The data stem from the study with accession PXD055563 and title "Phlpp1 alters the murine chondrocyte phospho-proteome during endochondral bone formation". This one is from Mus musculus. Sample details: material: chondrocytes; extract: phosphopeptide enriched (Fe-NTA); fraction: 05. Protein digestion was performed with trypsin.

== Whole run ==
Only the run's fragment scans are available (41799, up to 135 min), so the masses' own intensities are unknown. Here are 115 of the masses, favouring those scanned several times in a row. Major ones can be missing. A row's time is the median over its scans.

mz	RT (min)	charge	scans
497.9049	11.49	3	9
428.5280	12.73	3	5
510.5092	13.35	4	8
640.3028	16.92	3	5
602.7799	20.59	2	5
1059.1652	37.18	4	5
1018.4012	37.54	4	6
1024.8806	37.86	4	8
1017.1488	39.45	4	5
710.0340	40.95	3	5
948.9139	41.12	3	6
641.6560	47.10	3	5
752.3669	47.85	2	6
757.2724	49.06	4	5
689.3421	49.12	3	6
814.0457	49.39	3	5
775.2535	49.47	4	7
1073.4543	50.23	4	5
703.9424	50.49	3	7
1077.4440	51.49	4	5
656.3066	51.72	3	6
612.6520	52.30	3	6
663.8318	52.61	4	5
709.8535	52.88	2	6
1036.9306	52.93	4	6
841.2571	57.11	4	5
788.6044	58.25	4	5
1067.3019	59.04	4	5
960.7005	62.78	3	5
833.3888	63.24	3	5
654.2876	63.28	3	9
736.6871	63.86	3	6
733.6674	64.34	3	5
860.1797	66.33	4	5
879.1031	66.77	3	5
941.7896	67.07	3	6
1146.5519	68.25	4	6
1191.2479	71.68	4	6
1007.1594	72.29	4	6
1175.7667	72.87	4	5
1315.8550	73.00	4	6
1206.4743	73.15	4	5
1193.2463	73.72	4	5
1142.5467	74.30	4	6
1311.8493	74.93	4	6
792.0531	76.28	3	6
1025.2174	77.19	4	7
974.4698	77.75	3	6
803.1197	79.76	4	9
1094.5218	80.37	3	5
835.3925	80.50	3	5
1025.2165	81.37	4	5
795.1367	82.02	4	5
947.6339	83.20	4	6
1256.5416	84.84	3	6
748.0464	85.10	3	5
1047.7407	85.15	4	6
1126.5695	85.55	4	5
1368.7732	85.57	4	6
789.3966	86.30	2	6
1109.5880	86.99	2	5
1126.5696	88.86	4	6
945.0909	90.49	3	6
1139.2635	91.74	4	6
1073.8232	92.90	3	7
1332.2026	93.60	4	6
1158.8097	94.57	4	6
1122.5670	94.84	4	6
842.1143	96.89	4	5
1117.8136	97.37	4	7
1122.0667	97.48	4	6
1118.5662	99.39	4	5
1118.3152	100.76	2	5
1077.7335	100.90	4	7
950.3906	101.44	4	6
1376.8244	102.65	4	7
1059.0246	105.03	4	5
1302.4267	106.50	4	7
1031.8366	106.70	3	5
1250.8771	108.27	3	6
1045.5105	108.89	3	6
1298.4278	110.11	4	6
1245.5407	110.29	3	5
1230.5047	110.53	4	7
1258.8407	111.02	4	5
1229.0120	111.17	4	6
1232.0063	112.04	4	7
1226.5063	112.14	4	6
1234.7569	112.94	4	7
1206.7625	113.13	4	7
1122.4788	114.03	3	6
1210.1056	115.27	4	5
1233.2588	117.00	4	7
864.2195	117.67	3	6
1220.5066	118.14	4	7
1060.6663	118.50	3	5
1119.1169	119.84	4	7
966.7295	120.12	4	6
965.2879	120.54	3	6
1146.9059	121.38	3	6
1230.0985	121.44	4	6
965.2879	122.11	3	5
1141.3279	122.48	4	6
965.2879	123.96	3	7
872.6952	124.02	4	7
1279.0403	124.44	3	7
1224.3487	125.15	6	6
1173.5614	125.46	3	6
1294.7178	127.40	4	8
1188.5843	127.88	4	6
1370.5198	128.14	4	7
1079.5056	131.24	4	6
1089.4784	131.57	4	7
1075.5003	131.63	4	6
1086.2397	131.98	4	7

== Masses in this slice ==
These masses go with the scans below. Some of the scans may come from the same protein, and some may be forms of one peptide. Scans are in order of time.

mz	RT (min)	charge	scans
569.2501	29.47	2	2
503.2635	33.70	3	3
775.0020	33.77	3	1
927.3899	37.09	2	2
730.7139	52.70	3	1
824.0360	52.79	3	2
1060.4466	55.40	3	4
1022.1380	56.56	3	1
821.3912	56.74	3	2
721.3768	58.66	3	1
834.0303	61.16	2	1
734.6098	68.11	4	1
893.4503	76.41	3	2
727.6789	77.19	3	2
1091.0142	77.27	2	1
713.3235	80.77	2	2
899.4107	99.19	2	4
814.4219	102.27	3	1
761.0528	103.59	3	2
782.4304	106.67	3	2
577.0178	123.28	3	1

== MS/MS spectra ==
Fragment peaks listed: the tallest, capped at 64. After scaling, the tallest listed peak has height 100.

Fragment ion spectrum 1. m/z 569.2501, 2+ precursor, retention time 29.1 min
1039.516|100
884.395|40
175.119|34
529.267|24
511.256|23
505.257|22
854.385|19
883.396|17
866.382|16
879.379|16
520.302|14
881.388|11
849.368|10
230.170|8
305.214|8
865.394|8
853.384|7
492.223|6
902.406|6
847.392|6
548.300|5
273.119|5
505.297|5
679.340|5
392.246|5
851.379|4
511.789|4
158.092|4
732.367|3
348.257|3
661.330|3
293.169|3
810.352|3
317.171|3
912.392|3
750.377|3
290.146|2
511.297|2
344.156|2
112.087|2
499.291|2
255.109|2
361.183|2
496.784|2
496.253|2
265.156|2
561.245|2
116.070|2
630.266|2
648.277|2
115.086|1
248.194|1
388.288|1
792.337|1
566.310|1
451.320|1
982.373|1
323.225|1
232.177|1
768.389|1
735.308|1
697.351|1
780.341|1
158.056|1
Annotated peaks:
R-NH3 immonium	112.087
y1-NH3	158.092
y1	175.119
y2-NH3	273.119
y2	290.146
tag ion	305.214
y3-NH3	344.156
y3	361.183
b1	392.246
y4	492.223
b3-H3PO4	548.300
y5-H3PO4	561.245
y6-H3PO4	648.277
b4-H3PO4	679.340
b5-H3PO4	750.377
Match: [+304.2071]-SSS[+79.9663]MADR
Confidence in the match: 85%
Alternative assignments: [+304.2071]-SS[+79.9663]SMADR, probability 15%
Positional isomers that this scan does not fully resolve.

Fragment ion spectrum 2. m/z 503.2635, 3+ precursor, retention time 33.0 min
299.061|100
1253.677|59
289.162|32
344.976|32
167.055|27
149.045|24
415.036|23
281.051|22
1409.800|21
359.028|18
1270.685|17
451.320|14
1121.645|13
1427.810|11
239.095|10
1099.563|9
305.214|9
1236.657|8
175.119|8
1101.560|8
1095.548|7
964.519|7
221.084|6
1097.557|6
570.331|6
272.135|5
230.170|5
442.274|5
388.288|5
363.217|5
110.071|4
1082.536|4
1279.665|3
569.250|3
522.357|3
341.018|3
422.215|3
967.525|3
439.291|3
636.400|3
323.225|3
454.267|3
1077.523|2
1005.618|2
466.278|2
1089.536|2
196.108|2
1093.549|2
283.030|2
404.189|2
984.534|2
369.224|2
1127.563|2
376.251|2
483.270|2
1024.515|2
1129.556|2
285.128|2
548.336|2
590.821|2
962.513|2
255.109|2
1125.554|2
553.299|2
Annotated peaks:
y1	175.119
y2-NH3	272.135
y2	289.162
tag ion	305.214
b1	376.251
y3	404.189
b3-H3PO4^2	439.291
y5^2	483.270
b5-H3PO4	1121.645
Match: [+304.2071]-AS[+79.9663]K[+304.2071]EDNR
Confidence in the match: 90%
Alternative assignments: -

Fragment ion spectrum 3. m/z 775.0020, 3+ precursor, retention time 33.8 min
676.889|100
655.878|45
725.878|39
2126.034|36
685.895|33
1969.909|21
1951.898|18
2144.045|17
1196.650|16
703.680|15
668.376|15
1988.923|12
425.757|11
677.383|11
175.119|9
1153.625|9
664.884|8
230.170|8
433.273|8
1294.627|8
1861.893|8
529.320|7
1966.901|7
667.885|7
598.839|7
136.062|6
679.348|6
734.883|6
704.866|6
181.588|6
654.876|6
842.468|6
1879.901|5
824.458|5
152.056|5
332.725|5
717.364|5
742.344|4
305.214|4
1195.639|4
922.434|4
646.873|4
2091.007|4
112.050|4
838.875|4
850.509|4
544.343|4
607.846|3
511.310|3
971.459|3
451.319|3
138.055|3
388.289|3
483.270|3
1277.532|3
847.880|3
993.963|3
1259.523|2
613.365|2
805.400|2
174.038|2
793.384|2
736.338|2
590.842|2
Annotated peaks:
tag ion	305.214
y3^2	332.725
y5^2	425.757
b1	433.273
y1	451.319
y6^2	483.270
precursor-H3PO4^3	742.344
b5-H3PO4	805.400
y5	850.509
Match: [+304.2071]-QS[+79.9663]SSEQC[+57.0215]S[+79.9663]DGEGRK[+304.2071]
Confidence in the match: 45%
Alternative assignments: [+304.2071]-QSS[+79.9663]SEQC[+57.0215]S[+79.9663]DGEGRK[+304.2071], probability 25%; [+304.2071]-QSSS[+79.9663]EQC[+57.0215]S[+79.9663]DGEGRK[+304.2071], probability 15%
Positional isomers that this scan does not fully resolve.

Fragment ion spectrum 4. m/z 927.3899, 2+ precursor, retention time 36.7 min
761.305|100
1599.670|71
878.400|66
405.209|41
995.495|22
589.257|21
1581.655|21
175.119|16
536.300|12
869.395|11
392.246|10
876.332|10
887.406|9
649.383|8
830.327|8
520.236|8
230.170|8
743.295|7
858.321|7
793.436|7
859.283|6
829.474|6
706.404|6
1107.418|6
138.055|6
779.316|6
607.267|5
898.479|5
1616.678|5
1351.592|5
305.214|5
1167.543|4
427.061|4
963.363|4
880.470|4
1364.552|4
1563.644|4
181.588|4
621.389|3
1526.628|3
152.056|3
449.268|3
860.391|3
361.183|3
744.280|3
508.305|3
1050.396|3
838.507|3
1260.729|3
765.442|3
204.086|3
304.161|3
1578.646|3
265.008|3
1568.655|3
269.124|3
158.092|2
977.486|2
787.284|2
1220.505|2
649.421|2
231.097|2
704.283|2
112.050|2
Annotated peaks:
y1-NH3	158.092
y1	175.119
int. TE	231.097
y2	304.161
tag ion	305.214
b1	392.246
y3	405.209
b2	449.268
a3	508.305
y4	520.236
b3	536.300
y5-H3PO4	589.257
a4	621.389
b4	649.383
y6-H3PO4	704.283
b5	706.404
y7-H3PO4	761.305
a6	765.442
b6	793.436
y7	859.283
y8-H3PO4	876.332
precursor-H3PO4^2	878.400
b7	880.470
y9-H3PO4	963.363
b8-H2O	977.486
b8	995.495
y10-H3PO4	1050.396
y11-H3PO4	1107.418
b10	1167.543
y12-H3PO4	1220.505
b12-H3PO4	1351.592
y14-H3PO4	1364.552
Match: [+304.2071]-SGSLGSSN[+0.9840]GDS[+79.9663]DTER
Confidence in the match: 90%
Alternative assignments: -

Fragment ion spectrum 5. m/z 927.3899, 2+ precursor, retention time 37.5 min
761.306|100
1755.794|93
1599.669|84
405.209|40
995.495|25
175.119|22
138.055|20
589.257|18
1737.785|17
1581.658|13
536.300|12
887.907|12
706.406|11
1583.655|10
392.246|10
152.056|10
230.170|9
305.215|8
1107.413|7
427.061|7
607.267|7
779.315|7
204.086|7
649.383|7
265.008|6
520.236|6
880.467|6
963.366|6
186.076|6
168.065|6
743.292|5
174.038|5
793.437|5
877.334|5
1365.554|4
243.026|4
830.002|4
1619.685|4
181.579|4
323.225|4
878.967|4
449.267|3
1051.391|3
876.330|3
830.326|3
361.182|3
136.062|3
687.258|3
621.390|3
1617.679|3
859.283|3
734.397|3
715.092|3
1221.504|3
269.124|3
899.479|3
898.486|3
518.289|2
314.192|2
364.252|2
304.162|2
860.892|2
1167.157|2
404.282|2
The same precursor as scan 4. Shared peaks include scan 4's b6, b7, b8, y1, y2, y3, y4 and y7.
Annotated peaks:
y1	175.119
y2	304.162
tag ion	305.215
a1	364.252
b1	392.246
y3	405.209
b2	449.267
b3-H2O	518.289
y4	520.236
b3	536.300
y5-H3PO4	589.257
a4	621.390
b4	649.383
b5	706.406
y7-H3PO4	761.306
b6	793.437
y7	859.283
y8-H3PO4	876.330
b7	880.467
y9-H3PO4	963.366
b8	995.495
y11-H3PO4	1107.413
Match: [+304.2071]-SGSLGSSN[+0.9840]GDS[+79.9663]DTER
Confidence in the match: 90%
Alternative assignments: -

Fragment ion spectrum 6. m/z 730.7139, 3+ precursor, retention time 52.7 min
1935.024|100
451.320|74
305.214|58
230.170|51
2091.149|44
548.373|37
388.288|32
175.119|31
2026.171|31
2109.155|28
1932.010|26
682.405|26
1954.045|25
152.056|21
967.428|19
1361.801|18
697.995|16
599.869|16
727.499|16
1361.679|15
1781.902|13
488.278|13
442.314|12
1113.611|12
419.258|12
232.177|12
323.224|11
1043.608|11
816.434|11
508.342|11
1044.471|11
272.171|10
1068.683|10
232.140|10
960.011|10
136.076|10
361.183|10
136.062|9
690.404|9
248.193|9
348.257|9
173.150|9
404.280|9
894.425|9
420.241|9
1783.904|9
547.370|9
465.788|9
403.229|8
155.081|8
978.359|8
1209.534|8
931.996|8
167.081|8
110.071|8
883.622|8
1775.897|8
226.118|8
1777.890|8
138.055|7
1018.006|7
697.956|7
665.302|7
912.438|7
Annotated peaks:
Y immonium	136.076
tag ion	305.214
b1	419.258
y2^2	442.314
y1	451.320
b2-H3PO4	488.278
y5^2	599.869
y2	883.622
b5-H3PO4	894.425
b8-H3PO4	1209.534
Match: [+304.2071]-NS[+79.9663]YQDAEDK[+304.2071]K[+304.2071]
Confidence in the match: 90%
Alternative assignments: -

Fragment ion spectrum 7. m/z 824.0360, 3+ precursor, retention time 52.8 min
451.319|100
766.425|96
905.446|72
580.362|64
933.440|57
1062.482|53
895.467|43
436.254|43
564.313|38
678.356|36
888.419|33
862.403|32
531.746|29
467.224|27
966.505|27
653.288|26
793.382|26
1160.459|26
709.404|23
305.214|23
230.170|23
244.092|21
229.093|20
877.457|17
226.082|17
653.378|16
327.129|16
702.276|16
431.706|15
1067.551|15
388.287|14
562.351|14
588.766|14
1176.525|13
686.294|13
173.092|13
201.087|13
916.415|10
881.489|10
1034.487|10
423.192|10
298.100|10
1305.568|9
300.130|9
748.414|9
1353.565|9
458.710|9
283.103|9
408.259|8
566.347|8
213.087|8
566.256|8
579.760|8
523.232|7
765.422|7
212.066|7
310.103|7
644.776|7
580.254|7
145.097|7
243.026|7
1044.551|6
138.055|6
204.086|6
Annotated peaks:
int. TA-CO	145.097
int. TA	173.092
int. AE	201.087
int. EN-H2O	226.082
int. EN	244.092
tag ion	305.214
a1	408.259
b1	436.254
y1	451.319
y2-H2O	562.351
b2	564.313
y2	580.362
b3	678.356
y3	709.404
y4-H2O	748.414
y4	766.425
b4	793.382
b5-H3PO4	862.403
y5-H2O	877.457
y5	895.467
b6-H3PO4	933.440
y6	966.505
b7-H3PO4	1062.482
y7	1067.551
b7	1160.459
b8-H3PO4	1176.525
b9-H3PO4	1305.568
Match: [+304.2071]-MQNDS[+79.9663]AENETAEGEEK[+304.2071]
Confidence in the match: 99%
Alternative assignments: -

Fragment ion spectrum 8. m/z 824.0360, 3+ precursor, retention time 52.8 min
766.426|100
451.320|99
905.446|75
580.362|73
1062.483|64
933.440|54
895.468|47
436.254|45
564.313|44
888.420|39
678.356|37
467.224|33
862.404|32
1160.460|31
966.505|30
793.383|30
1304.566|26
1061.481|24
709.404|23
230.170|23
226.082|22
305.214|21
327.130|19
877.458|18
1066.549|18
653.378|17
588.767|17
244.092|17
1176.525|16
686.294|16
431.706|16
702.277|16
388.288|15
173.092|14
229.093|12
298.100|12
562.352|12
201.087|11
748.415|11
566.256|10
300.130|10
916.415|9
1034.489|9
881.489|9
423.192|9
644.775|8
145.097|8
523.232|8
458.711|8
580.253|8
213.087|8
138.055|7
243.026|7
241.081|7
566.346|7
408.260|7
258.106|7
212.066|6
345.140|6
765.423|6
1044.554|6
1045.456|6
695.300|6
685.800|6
The same precursor as scan 7 and at about the same time. The peaks in common include scan 7's b4, b7, y1, y2, y3, y4, y5 and y6.
Annotated peaks:
int. TA-CO	145.097
int. TA	173.092
int. AE	201.087
int. EN-H2O	226.082
int. EN	244.092
int. AEG	258.106
tag ion	305.214
int. NET-H2O	327.130
int. NET	345.140
a1	408.260
b1	436.254
y1	451.320
y2-H2O	562.352
b2	564.313
y2	580.362
b3	678.356
y3	709.404
y4-H2O	748.415
y4	766.426
b4	793.383
b5-H3PO4	862.404
y5-H2O	877.458
y5	895.468
b6-H3PO4	933.440
y6	966.505
b7-H3PO4	1062.483
b7	1160.460
b8-H3PO4	1176.525
Match: [+304.2071]-MQNDS[+79.9663]AENETAEGEEK[+304.2071]
Confidence in the match: 99%
Alternative assignments: -

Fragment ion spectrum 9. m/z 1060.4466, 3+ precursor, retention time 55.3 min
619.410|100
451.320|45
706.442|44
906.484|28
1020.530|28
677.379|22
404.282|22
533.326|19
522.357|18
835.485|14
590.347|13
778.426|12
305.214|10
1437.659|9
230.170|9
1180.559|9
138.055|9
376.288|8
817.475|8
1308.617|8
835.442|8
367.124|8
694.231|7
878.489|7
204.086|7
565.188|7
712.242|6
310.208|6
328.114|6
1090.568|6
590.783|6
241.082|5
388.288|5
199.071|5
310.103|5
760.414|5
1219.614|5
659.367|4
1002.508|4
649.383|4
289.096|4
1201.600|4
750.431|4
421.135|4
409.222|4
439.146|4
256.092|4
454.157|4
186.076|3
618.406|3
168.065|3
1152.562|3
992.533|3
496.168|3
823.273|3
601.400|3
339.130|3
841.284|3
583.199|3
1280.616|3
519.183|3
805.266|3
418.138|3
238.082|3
Annotated peaks:
int. C[+57.0215]Q	289.096
tag ion	305.214
y3^2	310.208
a1	376.288
b1	404.282
int. C[+57.0215]QE	418.138
y1	451.320
y2	522.357
b2	533.326
b3	590.347
y3-H2O	601.400
y3	619.410
a4	649.383
b4-H2O	659.367
b4	677.379
y4	706.442
a5	750.431
b5-H2O	760.414
b5	778.426
y5-H2O	817.475
b6	835.442
y5	835.485
a7	878.489
b7	906.484
a8	992.533
b8	1020.530
y8-H3PO4	1090.568
a9	1152.562
b9	1180.559
y9-H3PO4	1219.614
a10	1280.616
b10	1308.617
b11	1437.659
Match: [+304.2071]-VEGSTGANC[+57.0215]QEES[+79.9663]EES[+79.9663]GEESPAK[+304.2071]
Confidence in the match: 99%
Alternative assignments: -

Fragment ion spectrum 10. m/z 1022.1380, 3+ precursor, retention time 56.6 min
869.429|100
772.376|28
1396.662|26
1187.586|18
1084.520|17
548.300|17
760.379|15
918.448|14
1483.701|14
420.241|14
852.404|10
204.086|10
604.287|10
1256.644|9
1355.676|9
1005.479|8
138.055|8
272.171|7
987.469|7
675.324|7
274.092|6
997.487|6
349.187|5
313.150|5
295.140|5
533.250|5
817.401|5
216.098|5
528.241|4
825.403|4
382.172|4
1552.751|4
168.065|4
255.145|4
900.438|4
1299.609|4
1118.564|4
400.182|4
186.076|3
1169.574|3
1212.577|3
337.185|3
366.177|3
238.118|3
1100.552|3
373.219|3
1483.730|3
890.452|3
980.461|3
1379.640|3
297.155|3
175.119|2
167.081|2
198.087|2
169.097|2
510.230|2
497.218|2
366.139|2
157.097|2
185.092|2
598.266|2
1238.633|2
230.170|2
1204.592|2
Annotated peaks:
int. SP-CO	157.097
int. SP-H2O	167.081
int. PA	169.097
y1	175.119
int. SP	185.092
int. QS-H2O	198.087
int. QS	216.098
y2-NH3	255.145
y2	272.171
int. QSP-H2O	295.140
int. PAQ	297.155
int. QSP	313.150
int. PPAA	337.185
y3	373.219
int. QSPS	400.182
b1	420.241
int. PPAAC[+57.0215]	497.218
int. PSQSQ	528.241
y4	533.250
b2	548.300
int. PPAAC[+57.0215]T	598.266
y5	604.287
y6	675.324
b4	760.379
y7	772.376
b5	817.401
y8-NH3	852.404
y8	869.429
a6	890.452
b6-H2O	900.438
b6	918.448
y9-NH3	980.461
b7-H2O	987.469
y9	997.487
b7	1005.479
y10	1084.520
b8-H2O	1100.552
b8	1118.564
b9-H3PO4	1187.586
y11	1212.577
y12	1299.609
b11-H3PO4	1355.676
y13-NH3	1379.640
y13	1396.662
y14	1483.701
b12-H3PO4	1483.730
Match: [+304.2071]-DQPDGTSLS[+79.9663]PAQSPSQSQPPAAC[+57.0215]TPR
Confidence in the match: 99%
Alternative assignments: -

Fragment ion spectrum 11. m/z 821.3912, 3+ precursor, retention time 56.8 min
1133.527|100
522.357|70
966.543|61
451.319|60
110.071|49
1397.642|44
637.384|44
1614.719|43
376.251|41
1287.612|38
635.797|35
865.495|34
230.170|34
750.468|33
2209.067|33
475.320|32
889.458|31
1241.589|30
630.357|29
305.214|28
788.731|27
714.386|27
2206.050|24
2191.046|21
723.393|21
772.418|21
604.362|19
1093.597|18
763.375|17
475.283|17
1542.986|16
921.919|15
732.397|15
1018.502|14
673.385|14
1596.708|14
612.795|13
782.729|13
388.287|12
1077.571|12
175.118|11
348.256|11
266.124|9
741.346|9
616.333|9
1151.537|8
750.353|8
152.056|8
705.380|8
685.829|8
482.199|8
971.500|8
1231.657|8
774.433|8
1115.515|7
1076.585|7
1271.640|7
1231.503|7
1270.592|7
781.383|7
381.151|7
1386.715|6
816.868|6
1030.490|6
Annotated peaks:
H immonium	110.071
int. HQ	266.124
tag ion	305.214
a1	348.256
b1	376.251
int. DHQ	381.151
y1	451.319
b2	475.320
int. DHQT	482.199
y2	522.357
b3	604.362
y8^2	616.333
b9-H3PO4^2	635.797
y3	637.384
b4-H3PO4	673.385
b11-H3PO4^2	750.353
y4	750.468
b5-H3PO4	774.433
precursor-H3PO4^3	788.731
y5	865.495
b6-H3PO4	889.458
b14-H3PO4^2	921.919
y6	966.543
b7-H3PO4	1018.502
y7-H2O	1076.585
y7-NH3	1077.571
b8-H3PO4	1133.527
b8	1231.503
y8	1231.657
b9-H3PO4	1270.592
b12-H3PO4	1614.719
Match: [+304.2071]-AVES[+79.9663]TDEDHQTDLDAK[+304.2071]
Confidence in the match: 80%
Alternative assignments: [+304.2071]-AVEST[+79.9663]DEDHQTDLDAK[+304.2071], probability 15%
Positional isomers that this scan does not fully resolve.

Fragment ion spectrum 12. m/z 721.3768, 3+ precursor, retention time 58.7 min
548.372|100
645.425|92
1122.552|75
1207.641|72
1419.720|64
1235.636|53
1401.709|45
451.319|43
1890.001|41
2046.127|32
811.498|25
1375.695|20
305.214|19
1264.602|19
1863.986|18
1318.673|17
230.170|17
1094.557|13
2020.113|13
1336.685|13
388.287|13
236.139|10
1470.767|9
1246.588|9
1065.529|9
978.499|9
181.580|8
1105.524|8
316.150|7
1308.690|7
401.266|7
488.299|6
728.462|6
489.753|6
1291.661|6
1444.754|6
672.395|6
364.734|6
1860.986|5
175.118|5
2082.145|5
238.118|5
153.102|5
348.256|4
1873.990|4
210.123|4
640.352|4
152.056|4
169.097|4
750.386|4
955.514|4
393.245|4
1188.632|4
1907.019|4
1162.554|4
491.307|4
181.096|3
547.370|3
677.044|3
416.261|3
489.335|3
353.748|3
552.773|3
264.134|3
Annotated peaks:
tag ion	305.214
y4-H3PO4^2	364.734
y1	451.319
b5^2	489.753
y2	548.372
b7-H2O^2	552.773
y3	645.425
y4-H3PO4	728.462
b5	978.499
b6	1065.529
a7	1094.557
b7-NH3	1105.524
b7	1122.552
a8	1207.641
b8	1235.636
a9	1308.690
b9-H2O	1318.673
b9	1336.685
b10-H3PO4	1419.720
Match: [+304.2071]-RQEMESGITT[+79.9663]PPK[+304.2071]
Confidence in the match: 99%
Alternative assignments: -

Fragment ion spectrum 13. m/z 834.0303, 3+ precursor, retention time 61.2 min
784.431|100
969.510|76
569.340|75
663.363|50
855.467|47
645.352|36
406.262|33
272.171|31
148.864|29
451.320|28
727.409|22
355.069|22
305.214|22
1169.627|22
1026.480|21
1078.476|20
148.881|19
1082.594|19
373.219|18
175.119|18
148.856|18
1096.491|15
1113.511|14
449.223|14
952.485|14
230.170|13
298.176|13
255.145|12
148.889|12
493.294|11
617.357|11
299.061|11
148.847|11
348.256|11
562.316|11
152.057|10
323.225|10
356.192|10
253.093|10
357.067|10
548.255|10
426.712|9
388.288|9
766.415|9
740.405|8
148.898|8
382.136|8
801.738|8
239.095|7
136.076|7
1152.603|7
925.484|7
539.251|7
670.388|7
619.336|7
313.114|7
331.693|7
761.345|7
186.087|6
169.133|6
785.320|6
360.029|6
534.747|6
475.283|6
Annotated peaks:
y1	175.119
int. NA	186.087
y2-NH3	255.145
y2	272.171
int. TPV	298.176
tag ion	305.214
y3-NH3	356.192
y3	373.219
b1	406.262
b2-H2O	475.283
b2	493.294
b3-H3PO4	562.316
y5	569.340
b4-H3PO4	663.363
y6	670.388
y7	727.409
b4	761.345
y8-H2O	766.415
y8	784.431
y9	855.467
y10-NH3	952.485
y10	969.510
y11	1082.594
y12-NH3	1152.603
y12	1169.627
Match: [+304.2071]-TSS[+79.9663]TC[+57.0215]S[+79.9663]NESLNAGGTPVTPR
Confidence in the match: 70%
Alternative assignments: [+304.2071]-TSST[+79.9663]C[+57.0215]S[+79.9663]NESLNAGGTPVTPR, probability 20%; [+304.2071]-TS[+79.9663]STC[+57.0215]S[+79.9663]NESLNAGGTPVTPR, probability 5%
Positional isomers that this scan does not fully resolve.

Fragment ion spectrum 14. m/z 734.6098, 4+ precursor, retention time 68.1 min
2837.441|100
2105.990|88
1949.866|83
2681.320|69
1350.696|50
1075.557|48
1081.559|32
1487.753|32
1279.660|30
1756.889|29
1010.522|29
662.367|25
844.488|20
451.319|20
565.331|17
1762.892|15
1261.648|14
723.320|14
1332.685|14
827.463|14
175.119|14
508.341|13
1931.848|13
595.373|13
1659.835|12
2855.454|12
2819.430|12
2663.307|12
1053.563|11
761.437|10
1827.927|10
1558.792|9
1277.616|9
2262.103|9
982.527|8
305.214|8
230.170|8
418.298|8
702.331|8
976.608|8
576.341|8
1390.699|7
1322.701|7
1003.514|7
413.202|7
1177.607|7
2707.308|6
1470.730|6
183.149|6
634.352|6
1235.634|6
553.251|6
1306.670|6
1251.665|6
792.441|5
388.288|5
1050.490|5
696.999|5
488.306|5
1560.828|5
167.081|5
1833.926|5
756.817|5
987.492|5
Annotated peaks:
y1	175.119
tag ion	305.214
int. PLSD	413.202
y4	565.331
b2	576.341
y5-H3PO4	634.352
y7-H3PO4	844.488
a6	982.527
b6	1010.522
a7	1053.563
y9-H3PO4	1075.557
b7	1081.559
a9	1251.665
b9-H2O	1261.648
y11-H3PO4	1277.616
b9	1279.660
a10	1322.701
b10-H2O	1332.685
b10	1350.696
y12-H3PO4	1390.699
y13-H3PO4	1487.753
y14-H3PO4	1558.792
b12	1560.828
y15-H3PO4	1659.835
y16-H3PO4	1756.889
b14	1762.892
y17-H3PO4	1827.927
b15	1833.926
y21-H3PO4	2262.103
b22-H3PO4	2663.307
Match: [+304.2071]-RDFASEAPTAPLSDAC[+57.0215]PLS[+79.9663]PHRR
Confidence in the match: 99%
Alternative assignments: -

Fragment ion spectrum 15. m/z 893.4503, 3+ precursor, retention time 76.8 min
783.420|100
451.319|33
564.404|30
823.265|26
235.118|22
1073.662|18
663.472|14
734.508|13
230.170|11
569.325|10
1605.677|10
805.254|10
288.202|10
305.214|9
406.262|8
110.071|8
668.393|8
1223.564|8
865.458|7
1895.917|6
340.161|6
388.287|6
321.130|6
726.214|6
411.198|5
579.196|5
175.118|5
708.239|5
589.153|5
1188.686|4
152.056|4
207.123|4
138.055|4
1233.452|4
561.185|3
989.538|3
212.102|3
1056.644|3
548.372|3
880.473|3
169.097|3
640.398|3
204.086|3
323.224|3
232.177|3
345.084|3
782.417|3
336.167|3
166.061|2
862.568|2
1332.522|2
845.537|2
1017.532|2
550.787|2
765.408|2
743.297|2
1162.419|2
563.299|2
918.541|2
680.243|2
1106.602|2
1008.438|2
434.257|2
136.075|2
Annotated peaks:
H immonium	110.071
Y immonium	136.075
int. PH-CO	207.123
int. PN	212.102
int. PH	235.118
tag ion	305.214
int. PNQ	340.161
int. T[+79.9663]Y	345.084
b1	406.262
int. PNQA	411.198
y1	451.319
b7-H3PO4^2	550.787
y2	564.404
b2	569.325
int. PHT[+79.9663]Y	579.196
int. T[+79.9663]YED	589.153
a3	640.398
y3	663.472
b3	668.393
int. PHT[+79.9663]YE	708.239
y4	734.508
b4-H2O	765.408
y11-H3PO4^2	782.417
b4	783.420
int. PHT[+79.9663]YED	823.265
y5-NH3	845.537
y5	862.568
b5	880.473
a6	989.538
b14^2	1008.438
b6	1017.532
y7-NH3	1056.644
y7	1073.662
y8	1188.686
b10	1605.677
y13	1895.917
Match: [+304.2071]-TYVDPHT[+79.9663]YEDPNQAVLK[+304.2071]
Confidence in the match: 80%
Alternative assignments: [+304.2071]-TYVDPHTY[+79.9663]EDPNQAVLK[+304.2071], probability 20%
Positional isomers that this scan does not fully resolve.

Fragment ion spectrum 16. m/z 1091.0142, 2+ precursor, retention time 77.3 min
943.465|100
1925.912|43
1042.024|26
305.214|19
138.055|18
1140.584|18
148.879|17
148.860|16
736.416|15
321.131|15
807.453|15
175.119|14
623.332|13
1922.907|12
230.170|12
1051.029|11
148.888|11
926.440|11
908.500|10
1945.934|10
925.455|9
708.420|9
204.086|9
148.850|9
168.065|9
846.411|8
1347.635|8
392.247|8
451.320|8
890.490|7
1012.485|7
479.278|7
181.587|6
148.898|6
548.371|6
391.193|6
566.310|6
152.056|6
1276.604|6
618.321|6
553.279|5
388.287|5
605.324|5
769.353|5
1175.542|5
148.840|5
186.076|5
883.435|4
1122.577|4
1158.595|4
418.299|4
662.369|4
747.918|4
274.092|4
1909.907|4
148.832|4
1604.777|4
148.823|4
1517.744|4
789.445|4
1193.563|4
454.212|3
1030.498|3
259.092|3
Annotated peaks:
y1	175.119
tag ion	305.214
y3	391.193
b1	392.247
int. PPMGA	454.212
b2	479.278
int. PPMGAV	553.279
b3	566.310
b4-H2O	605.324
y6	618.321
b4	623.332
a5	708.420
b5	736.416
b6-H2O	789.445
b6	807.453
y8	846.411
b7-H2O	890.490
b7	908.500
y9-H2O	925.455
y9-NH3	926.440
y9	943.465
y10-H3PO4	1012.485
precursor-H3PO4^2	1042.024
b9-H3PO4	1140.584
y11-H3PO4	1175.542
y12-H3PO4	1276.604
y13-H3PO4	1347.635
y15-H3PO4	1517.744
y16-H3PO4	1604.777
Match: [+304.2071]-SSSGLATYS[+79.9663]PPMGAVSER
Confidence in the match: 98%
Alternative assignments: -

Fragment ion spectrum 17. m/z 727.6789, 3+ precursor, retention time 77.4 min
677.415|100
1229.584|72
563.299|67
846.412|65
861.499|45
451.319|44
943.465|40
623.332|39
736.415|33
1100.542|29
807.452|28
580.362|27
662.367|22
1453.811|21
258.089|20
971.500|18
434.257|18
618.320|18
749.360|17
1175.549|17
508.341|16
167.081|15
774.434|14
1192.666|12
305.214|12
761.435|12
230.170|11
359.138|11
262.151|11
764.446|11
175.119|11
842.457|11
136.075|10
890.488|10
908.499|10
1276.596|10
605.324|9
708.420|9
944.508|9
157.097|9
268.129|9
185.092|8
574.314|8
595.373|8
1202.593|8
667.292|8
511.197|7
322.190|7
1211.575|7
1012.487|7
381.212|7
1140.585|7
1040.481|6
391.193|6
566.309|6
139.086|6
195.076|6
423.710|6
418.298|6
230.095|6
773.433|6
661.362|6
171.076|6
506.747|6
Same neutral mass as scan 16, at another charge and at about the same time. Shared peaks include scan 16's b5, b6, b7, y1, y3, y6, y8 and y9.
Annotated peaks:
Y immonium	136.075
y1	175.119
tag ion	305.214
y3	391.193
y8^2	423.710
y10-H3PO4^2	506.747
b3	566.309
b4-H2O	605.324
y6	618.320
b4	623.332
a5	708.420
b5	736.415
y7	749.360
b6	807.452
y8	846.412
b7-H2O	890.488
b7	908.499
y9	943.465
y10-H3PO4	1012.487
b9-H3PO4	1140.585
y11-H3PO4	1175.549
y12-H3PO4	1276.596
Match: [+304.2071]-SSSGLATYS[+79.9663]PPMGAVSER
Confidence in the match: 99%
Alternative assignments: -

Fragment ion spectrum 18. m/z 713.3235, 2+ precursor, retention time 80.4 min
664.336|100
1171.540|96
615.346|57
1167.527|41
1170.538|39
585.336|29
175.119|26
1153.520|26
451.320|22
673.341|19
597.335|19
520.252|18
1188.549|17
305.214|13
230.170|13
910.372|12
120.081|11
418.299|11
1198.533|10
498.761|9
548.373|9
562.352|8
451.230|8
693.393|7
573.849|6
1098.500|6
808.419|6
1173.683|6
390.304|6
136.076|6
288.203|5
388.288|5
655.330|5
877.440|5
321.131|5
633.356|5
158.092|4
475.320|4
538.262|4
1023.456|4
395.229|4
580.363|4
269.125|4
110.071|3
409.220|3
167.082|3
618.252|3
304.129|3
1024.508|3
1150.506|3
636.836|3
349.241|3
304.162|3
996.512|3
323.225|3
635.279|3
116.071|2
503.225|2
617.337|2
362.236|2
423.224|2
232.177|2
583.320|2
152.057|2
Annotated peaks:
F immonium	120.081
y1-NH3	158.092
y1	175.119
y2	304.162
tag ion	305.214
a1	390.304
b1	418.299
y3	451.230
b2	475.320
y4-H3PO4	520.252
b3	562.352
y5-H3PO4	635.279
precursor-H3PO4^2	664.336
b4	693.393
b5	808.419
b6-H3PO4	877.440
y8-H3PO4	910.372
b7-H3PO4	1024.508
Match: [+304.2071]-LGSMDS[+79.9663]FER
Confidence in the match: 99%
Alternative assignments: -

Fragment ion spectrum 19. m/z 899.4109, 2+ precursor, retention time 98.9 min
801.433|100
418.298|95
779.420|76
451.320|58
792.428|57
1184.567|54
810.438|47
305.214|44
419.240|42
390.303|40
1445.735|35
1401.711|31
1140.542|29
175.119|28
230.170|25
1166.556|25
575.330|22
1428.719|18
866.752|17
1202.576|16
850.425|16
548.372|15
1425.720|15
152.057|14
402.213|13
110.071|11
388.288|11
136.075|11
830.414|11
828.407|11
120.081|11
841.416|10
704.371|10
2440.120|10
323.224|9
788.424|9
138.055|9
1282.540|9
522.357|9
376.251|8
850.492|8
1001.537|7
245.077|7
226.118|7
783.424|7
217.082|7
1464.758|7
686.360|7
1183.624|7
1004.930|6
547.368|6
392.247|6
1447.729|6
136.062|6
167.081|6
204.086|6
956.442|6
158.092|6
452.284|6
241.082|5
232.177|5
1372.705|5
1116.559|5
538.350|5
Annotated peaks:
F immonium	120.081
y1-NH3	158.092
y1	175.119
tag ion	305.214
a1	390.303
y3-NH3	402.213
b1	418.298
y3	419.240
y5	575.330
y6-H2O	686.360
y6	704.371
y8-H3PO4	830.414
precursor-H3PO4^2	850.425
y12-H3PO4	1282.540
Match: [+304.2071]-LPS[+79.9663]TSGS[+79.9663]EGVPFR
Confidence in the match: 35%
Alternative assignments: [+304.2071]-LPSTS[+79.9663]GS[+79.9663]EGVPFR, probability 25%; [+304.2071]-LPST[+79.9663]SGS[+79.9663]EGVPFR, probability 15%; [+304.2071]-LPS[+79.9663]TS[+79.9663]GSEGVPFR, probability 15%
Positional isomers that this scan does not fully resolve.

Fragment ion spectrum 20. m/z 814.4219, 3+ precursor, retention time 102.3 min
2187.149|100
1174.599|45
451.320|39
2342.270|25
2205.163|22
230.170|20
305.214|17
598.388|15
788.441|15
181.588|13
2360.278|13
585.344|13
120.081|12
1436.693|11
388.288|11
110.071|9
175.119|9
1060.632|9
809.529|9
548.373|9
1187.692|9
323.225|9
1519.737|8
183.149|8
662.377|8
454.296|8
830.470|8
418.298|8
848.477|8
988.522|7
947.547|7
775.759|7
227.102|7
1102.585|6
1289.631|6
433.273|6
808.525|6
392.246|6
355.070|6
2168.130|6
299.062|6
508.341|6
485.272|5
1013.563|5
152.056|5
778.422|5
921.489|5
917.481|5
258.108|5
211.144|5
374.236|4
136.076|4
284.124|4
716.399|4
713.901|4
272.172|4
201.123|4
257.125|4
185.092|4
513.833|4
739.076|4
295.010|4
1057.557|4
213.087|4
Annotated peaks:
F immonium	120.081
y2-H2O	257.125
y2-NH3	258.108
tag ion	305.214
b1	392.246
b3-H3PO4^2	454.296
y4	485.272
b5-H3PO4^2	585.344
b7-H3PO4^2	713.901
b8-H3PO4^2	778.422
y6	788.441
y7	917.481
y8	988.522
y9	1174.599
y10	1289.631
y11	1436.693
y12-H3PO4	1519.737
Match: [+304.2071]-SK[+304.2071]T[+79.9663]FDWAEFRPIQQ
Confidence in the match: 85%
Alternative assignments: [+304.2071]-S[+79.9663]K[+304.2071]TFDWAEFRPIQQ, probability 15%
Positional isomers that this scan does not fully resolve.

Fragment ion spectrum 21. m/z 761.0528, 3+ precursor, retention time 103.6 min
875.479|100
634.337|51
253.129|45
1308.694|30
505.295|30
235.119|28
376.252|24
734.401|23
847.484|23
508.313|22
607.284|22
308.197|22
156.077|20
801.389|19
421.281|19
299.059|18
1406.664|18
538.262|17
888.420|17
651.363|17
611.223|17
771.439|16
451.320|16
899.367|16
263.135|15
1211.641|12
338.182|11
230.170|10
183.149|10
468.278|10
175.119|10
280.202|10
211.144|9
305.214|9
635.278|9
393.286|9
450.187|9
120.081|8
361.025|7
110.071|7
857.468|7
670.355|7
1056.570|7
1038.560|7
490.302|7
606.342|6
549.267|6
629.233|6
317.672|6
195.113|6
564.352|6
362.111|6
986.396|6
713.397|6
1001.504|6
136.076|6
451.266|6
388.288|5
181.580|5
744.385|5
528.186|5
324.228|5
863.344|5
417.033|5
Annotated peaks:
H immonium	110.071
y1	156.077
int. LP-CO	183.149
int. PP	195.113
int. LP	211.144
y2-H2O	235.119
y2	253.129
tag ion	305.214
int. LPP	308.197
int. PLL	324.228
int. PPS[+79.9663]	362.111
b1	376.252
int. LPPL	421.281
y8^2	450.187
b2	505.295
int. PPLLS	508.313
y5	538.262
a3	606.342
y6-H3PO4	607.284
b3	634.337
b4-H2O	744.385
y8-H3PO4	801.389
a5	847.484
b5-H2O	857.468
b5	875.479
y9-H3PO4	888.420
y8	899.367
y9	986.396
y10-H3PO4	1001.504
y12-H3PO4	1211.641
y13-H3PO4	1308.694
y13	1406.664
Match: [+304.2071]-AEEQLPPLLSPPS[+79.9663]PSTPH
Confidence in the match: 95%
Alternative assignments: -

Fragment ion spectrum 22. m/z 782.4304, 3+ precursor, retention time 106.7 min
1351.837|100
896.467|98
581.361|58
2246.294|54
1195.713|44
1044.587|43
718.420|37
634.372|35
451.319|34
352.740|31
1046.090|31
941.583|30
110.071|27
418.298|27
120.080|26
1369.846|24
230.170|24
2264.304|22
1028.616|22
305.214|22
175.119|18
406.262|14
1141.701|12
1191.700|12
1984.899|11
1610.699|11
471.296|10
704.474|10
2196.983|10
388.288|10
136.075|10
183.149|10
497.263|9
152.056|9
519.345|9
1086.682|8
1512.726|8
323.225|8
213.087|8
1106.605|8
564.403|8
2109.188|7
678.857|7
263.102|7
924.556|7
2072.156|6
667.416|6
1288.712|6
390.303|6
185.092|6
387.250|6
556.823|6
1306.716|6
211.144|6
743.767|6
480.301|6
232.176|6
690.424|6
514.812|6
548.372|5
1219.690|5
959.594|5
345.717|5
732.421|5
Annotated peaks:
F immonium	120.080
y1	175.119
tag ion	305.214
y3^2	352.740
y4-H3PO4^2	387.250
b1	406.262
y6-H3PO4^2	471.296
y7-H3PO4^2	514.812
b2	519.345
b3	634.372
y3	704.474
b5	896.467
y6-H3PO4	941.583
y7-H3PO4	1028.616
b7	1106.605
y8-H3PO4	1141.701
a8	1191.700
b8	1219.690
b9-H2O	1288.712
b9	1306.716
y10-H3PO4	1351.837
Match: [+304.2071]-TLDFDPLLSPAS[+79.9663]PK[+304.2071]R
Confidence in the match: 90%
Alternative assignments: [+304.2071]-TLDFDPLLS[+79.9663]PASPK[+304.2071]R, probability 5%
Positional isomers that this scan does not fully resolve.

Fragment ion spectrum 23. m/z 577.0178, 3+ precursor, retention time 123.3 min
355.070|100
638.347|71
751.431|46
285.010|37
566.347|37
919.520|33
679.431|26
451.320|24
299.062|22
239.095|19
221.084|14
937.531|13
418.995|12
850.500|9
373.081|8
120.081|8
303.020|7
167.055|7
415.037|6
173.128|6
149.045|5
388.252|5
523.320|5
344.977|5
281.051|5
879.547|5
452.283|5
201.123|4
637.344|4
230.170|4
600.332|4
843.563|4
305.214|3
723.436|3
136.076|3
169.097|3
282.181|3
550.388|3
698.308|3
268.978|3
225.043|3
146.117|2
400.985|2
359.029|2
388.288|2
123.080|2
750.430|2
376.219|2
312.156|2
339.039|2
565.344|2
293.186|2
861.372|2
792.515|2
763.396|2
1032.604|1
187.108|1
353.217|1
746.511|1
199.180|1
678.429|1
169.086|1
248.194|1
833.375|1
Annotated peaks:
F immonium	120.081
int. VS-H2O	169.097
int. SI-CO	173.128
int. VS	187.108
int. SI	201.123
tag ion	305.214
y4-NH3^2	388.252
y1	451.320
b1	452.283
b2	523.320
y2	566.347
b3	638.347
y3	679.431
a4	723.436
b4	751.431
y4	792.515
b5	850.500
y5	879.547
b6-H2O	919.520
b6	937.531
b7-H2O	1032.604
Match: [+304.2071]-FADIVSILDK[+304.2071]
Confidence in the match: 99%
Alternative assignments: -

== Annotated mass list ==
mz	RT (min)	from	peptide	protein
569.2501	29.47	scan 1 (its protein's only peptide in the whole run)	[+304.2071]-SSS[+79.9663]MADR (site uncertain)	Bag2 (rests on one peptide)
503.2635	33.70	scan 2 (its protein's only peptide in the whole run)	[+304.2071]-AS[+79.9663]K[+304.2071]EDNR	Mesd (rests on one peptide)
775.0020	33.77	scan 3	[+304.2071]-QS[+79.9663]SSEQC[+57.0215]S[+79.9663]DGEGRK[+304.2071] (site uncertain)	Tbc1d4
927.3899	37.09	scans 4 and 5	[+304.2071]-SGSLGSSN[+0.9840]GDS[+79.9663]DTER	Hirip3
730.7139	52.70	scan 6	[+304.2071]-NS[+79.9663]YQDAEDK[+304.2071]K[+304.2071]	Cald1
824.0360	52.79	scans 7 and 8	[+304.2071]-MQNDS[+79.9663]AENETAEGEEK[+304.2071]	Cald1
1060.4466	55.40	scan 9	[+304.2071]-VEGSTGANC[+57.0215]QEES[+79.9663]EES[+79.9663]GEESPAK[+304.2071]	Hirip3
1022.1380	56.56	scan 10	[+304.2071]-DQPDGTSLS[+79.9663]PAQSPSQSQPPAAC[+57.0215]TPR	Mprip
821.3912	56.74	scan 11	[+304.2071]-AVES[+79.9663]TDEDHQTDLDAK[+304.2071] (site uncertain)	Hirip3
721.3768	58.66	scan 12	[+304.2071]-RQEMESGITT[+79.9663]PPK[+304.2071]	Nf1
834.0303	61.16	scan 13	[+304.2071]-TSS[+79.9663]TC[+57.0215]S[+79.9663]NESLNAGGTPVTPR (site uncertain)	Tbc1d4 (or a close relative)
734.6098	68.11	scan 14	[+304.2071]-RDFASEAPTAPLSDAC[+57.0215]PLS[+79.9663]PHRR	Mprip
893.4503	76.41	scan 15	[+304.2071]-TYVDPHT[+79.9663]YEDPNQAVLK[+304.2071] (site uncertain)	Epha2
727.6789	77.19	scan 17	[+304.2071]-SSSGLATYS[+79.9663]PPMGAVSER	Nf1
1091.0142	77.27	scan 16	[+304.2071]-SSSGLATYS[+79.9663]PPMGAVSER	Nf1
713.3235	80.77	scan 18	[+304.2071]-LGSMDS[+79.9663]FER	Tbc1d4 (or a close relative)
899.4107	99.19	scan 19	[+304.2071]-LPS[+79.9663]TSGS[+79.9663]EGVPFR (site uncertain)	Epha2
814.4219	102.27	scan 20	[+304.2071]-SK[+304.2071]T[+79.9663]FDWAEFRPIQQ (site uncertain)	Mprip
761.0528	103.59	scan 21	[+304.2071]-AEEQLPPLLSPPS[+79.9663]PSTPH	Mprip
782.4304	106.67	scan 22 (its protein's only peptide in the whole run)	[+304.2071]-TLDFDPLLSPAS[+79.9663]PK[+304.2071]R (site uncertain)	Akirin2 (rests on one peptide)
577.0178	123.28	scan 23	[+304.2071]-FADIVSILDK[+304.2071]	Epha2

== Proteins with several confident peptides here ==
- Scans 3, 13 and 18: 3 peptides of Isoform 2 of TBC1 domain family member 4 (Tbc1d4, Q8BYJ6-2). These scans cover residues 593-601, 678-691 and 693-712 of its 810 residues. 2 of the peptides could also come from a close relative.
- Scans 4, 5, 9 and 11: 3 peptides of HIRA-interacting protein 3 (Hirip3, Q8BLH7). These scans cover residues 131-146, 219-241 and 379-393 of its 601 residues.
- Scans 6, 7 and 8: 2 peptides of Caldesmon 1 (Cald1, E9QA15). These scans cover residues 137-152 and 175-184 of its 768 residues.
- Scans 10, 14, 20 and 21: 4 peptides of Myosin phosphatase Rho-interacting protein (Mprip, P97434). These scans cover residues 213-238, 280-297, 346-368 and 538-551 of its 1024 residues.
- Scans 12, 16 and 17: 2 peptides of Neurofibromin (Nf1, Q04690). These scans cover residues 858-875 and 2558-2570 of its 2841 residues.
- Scans 15, 19 and 23: 3 peptides of Ephrin type-A receptor 2 (Epha2, Q03145). These scans cover residues 588-604, 865-874 and 896-908 of its 977 residues.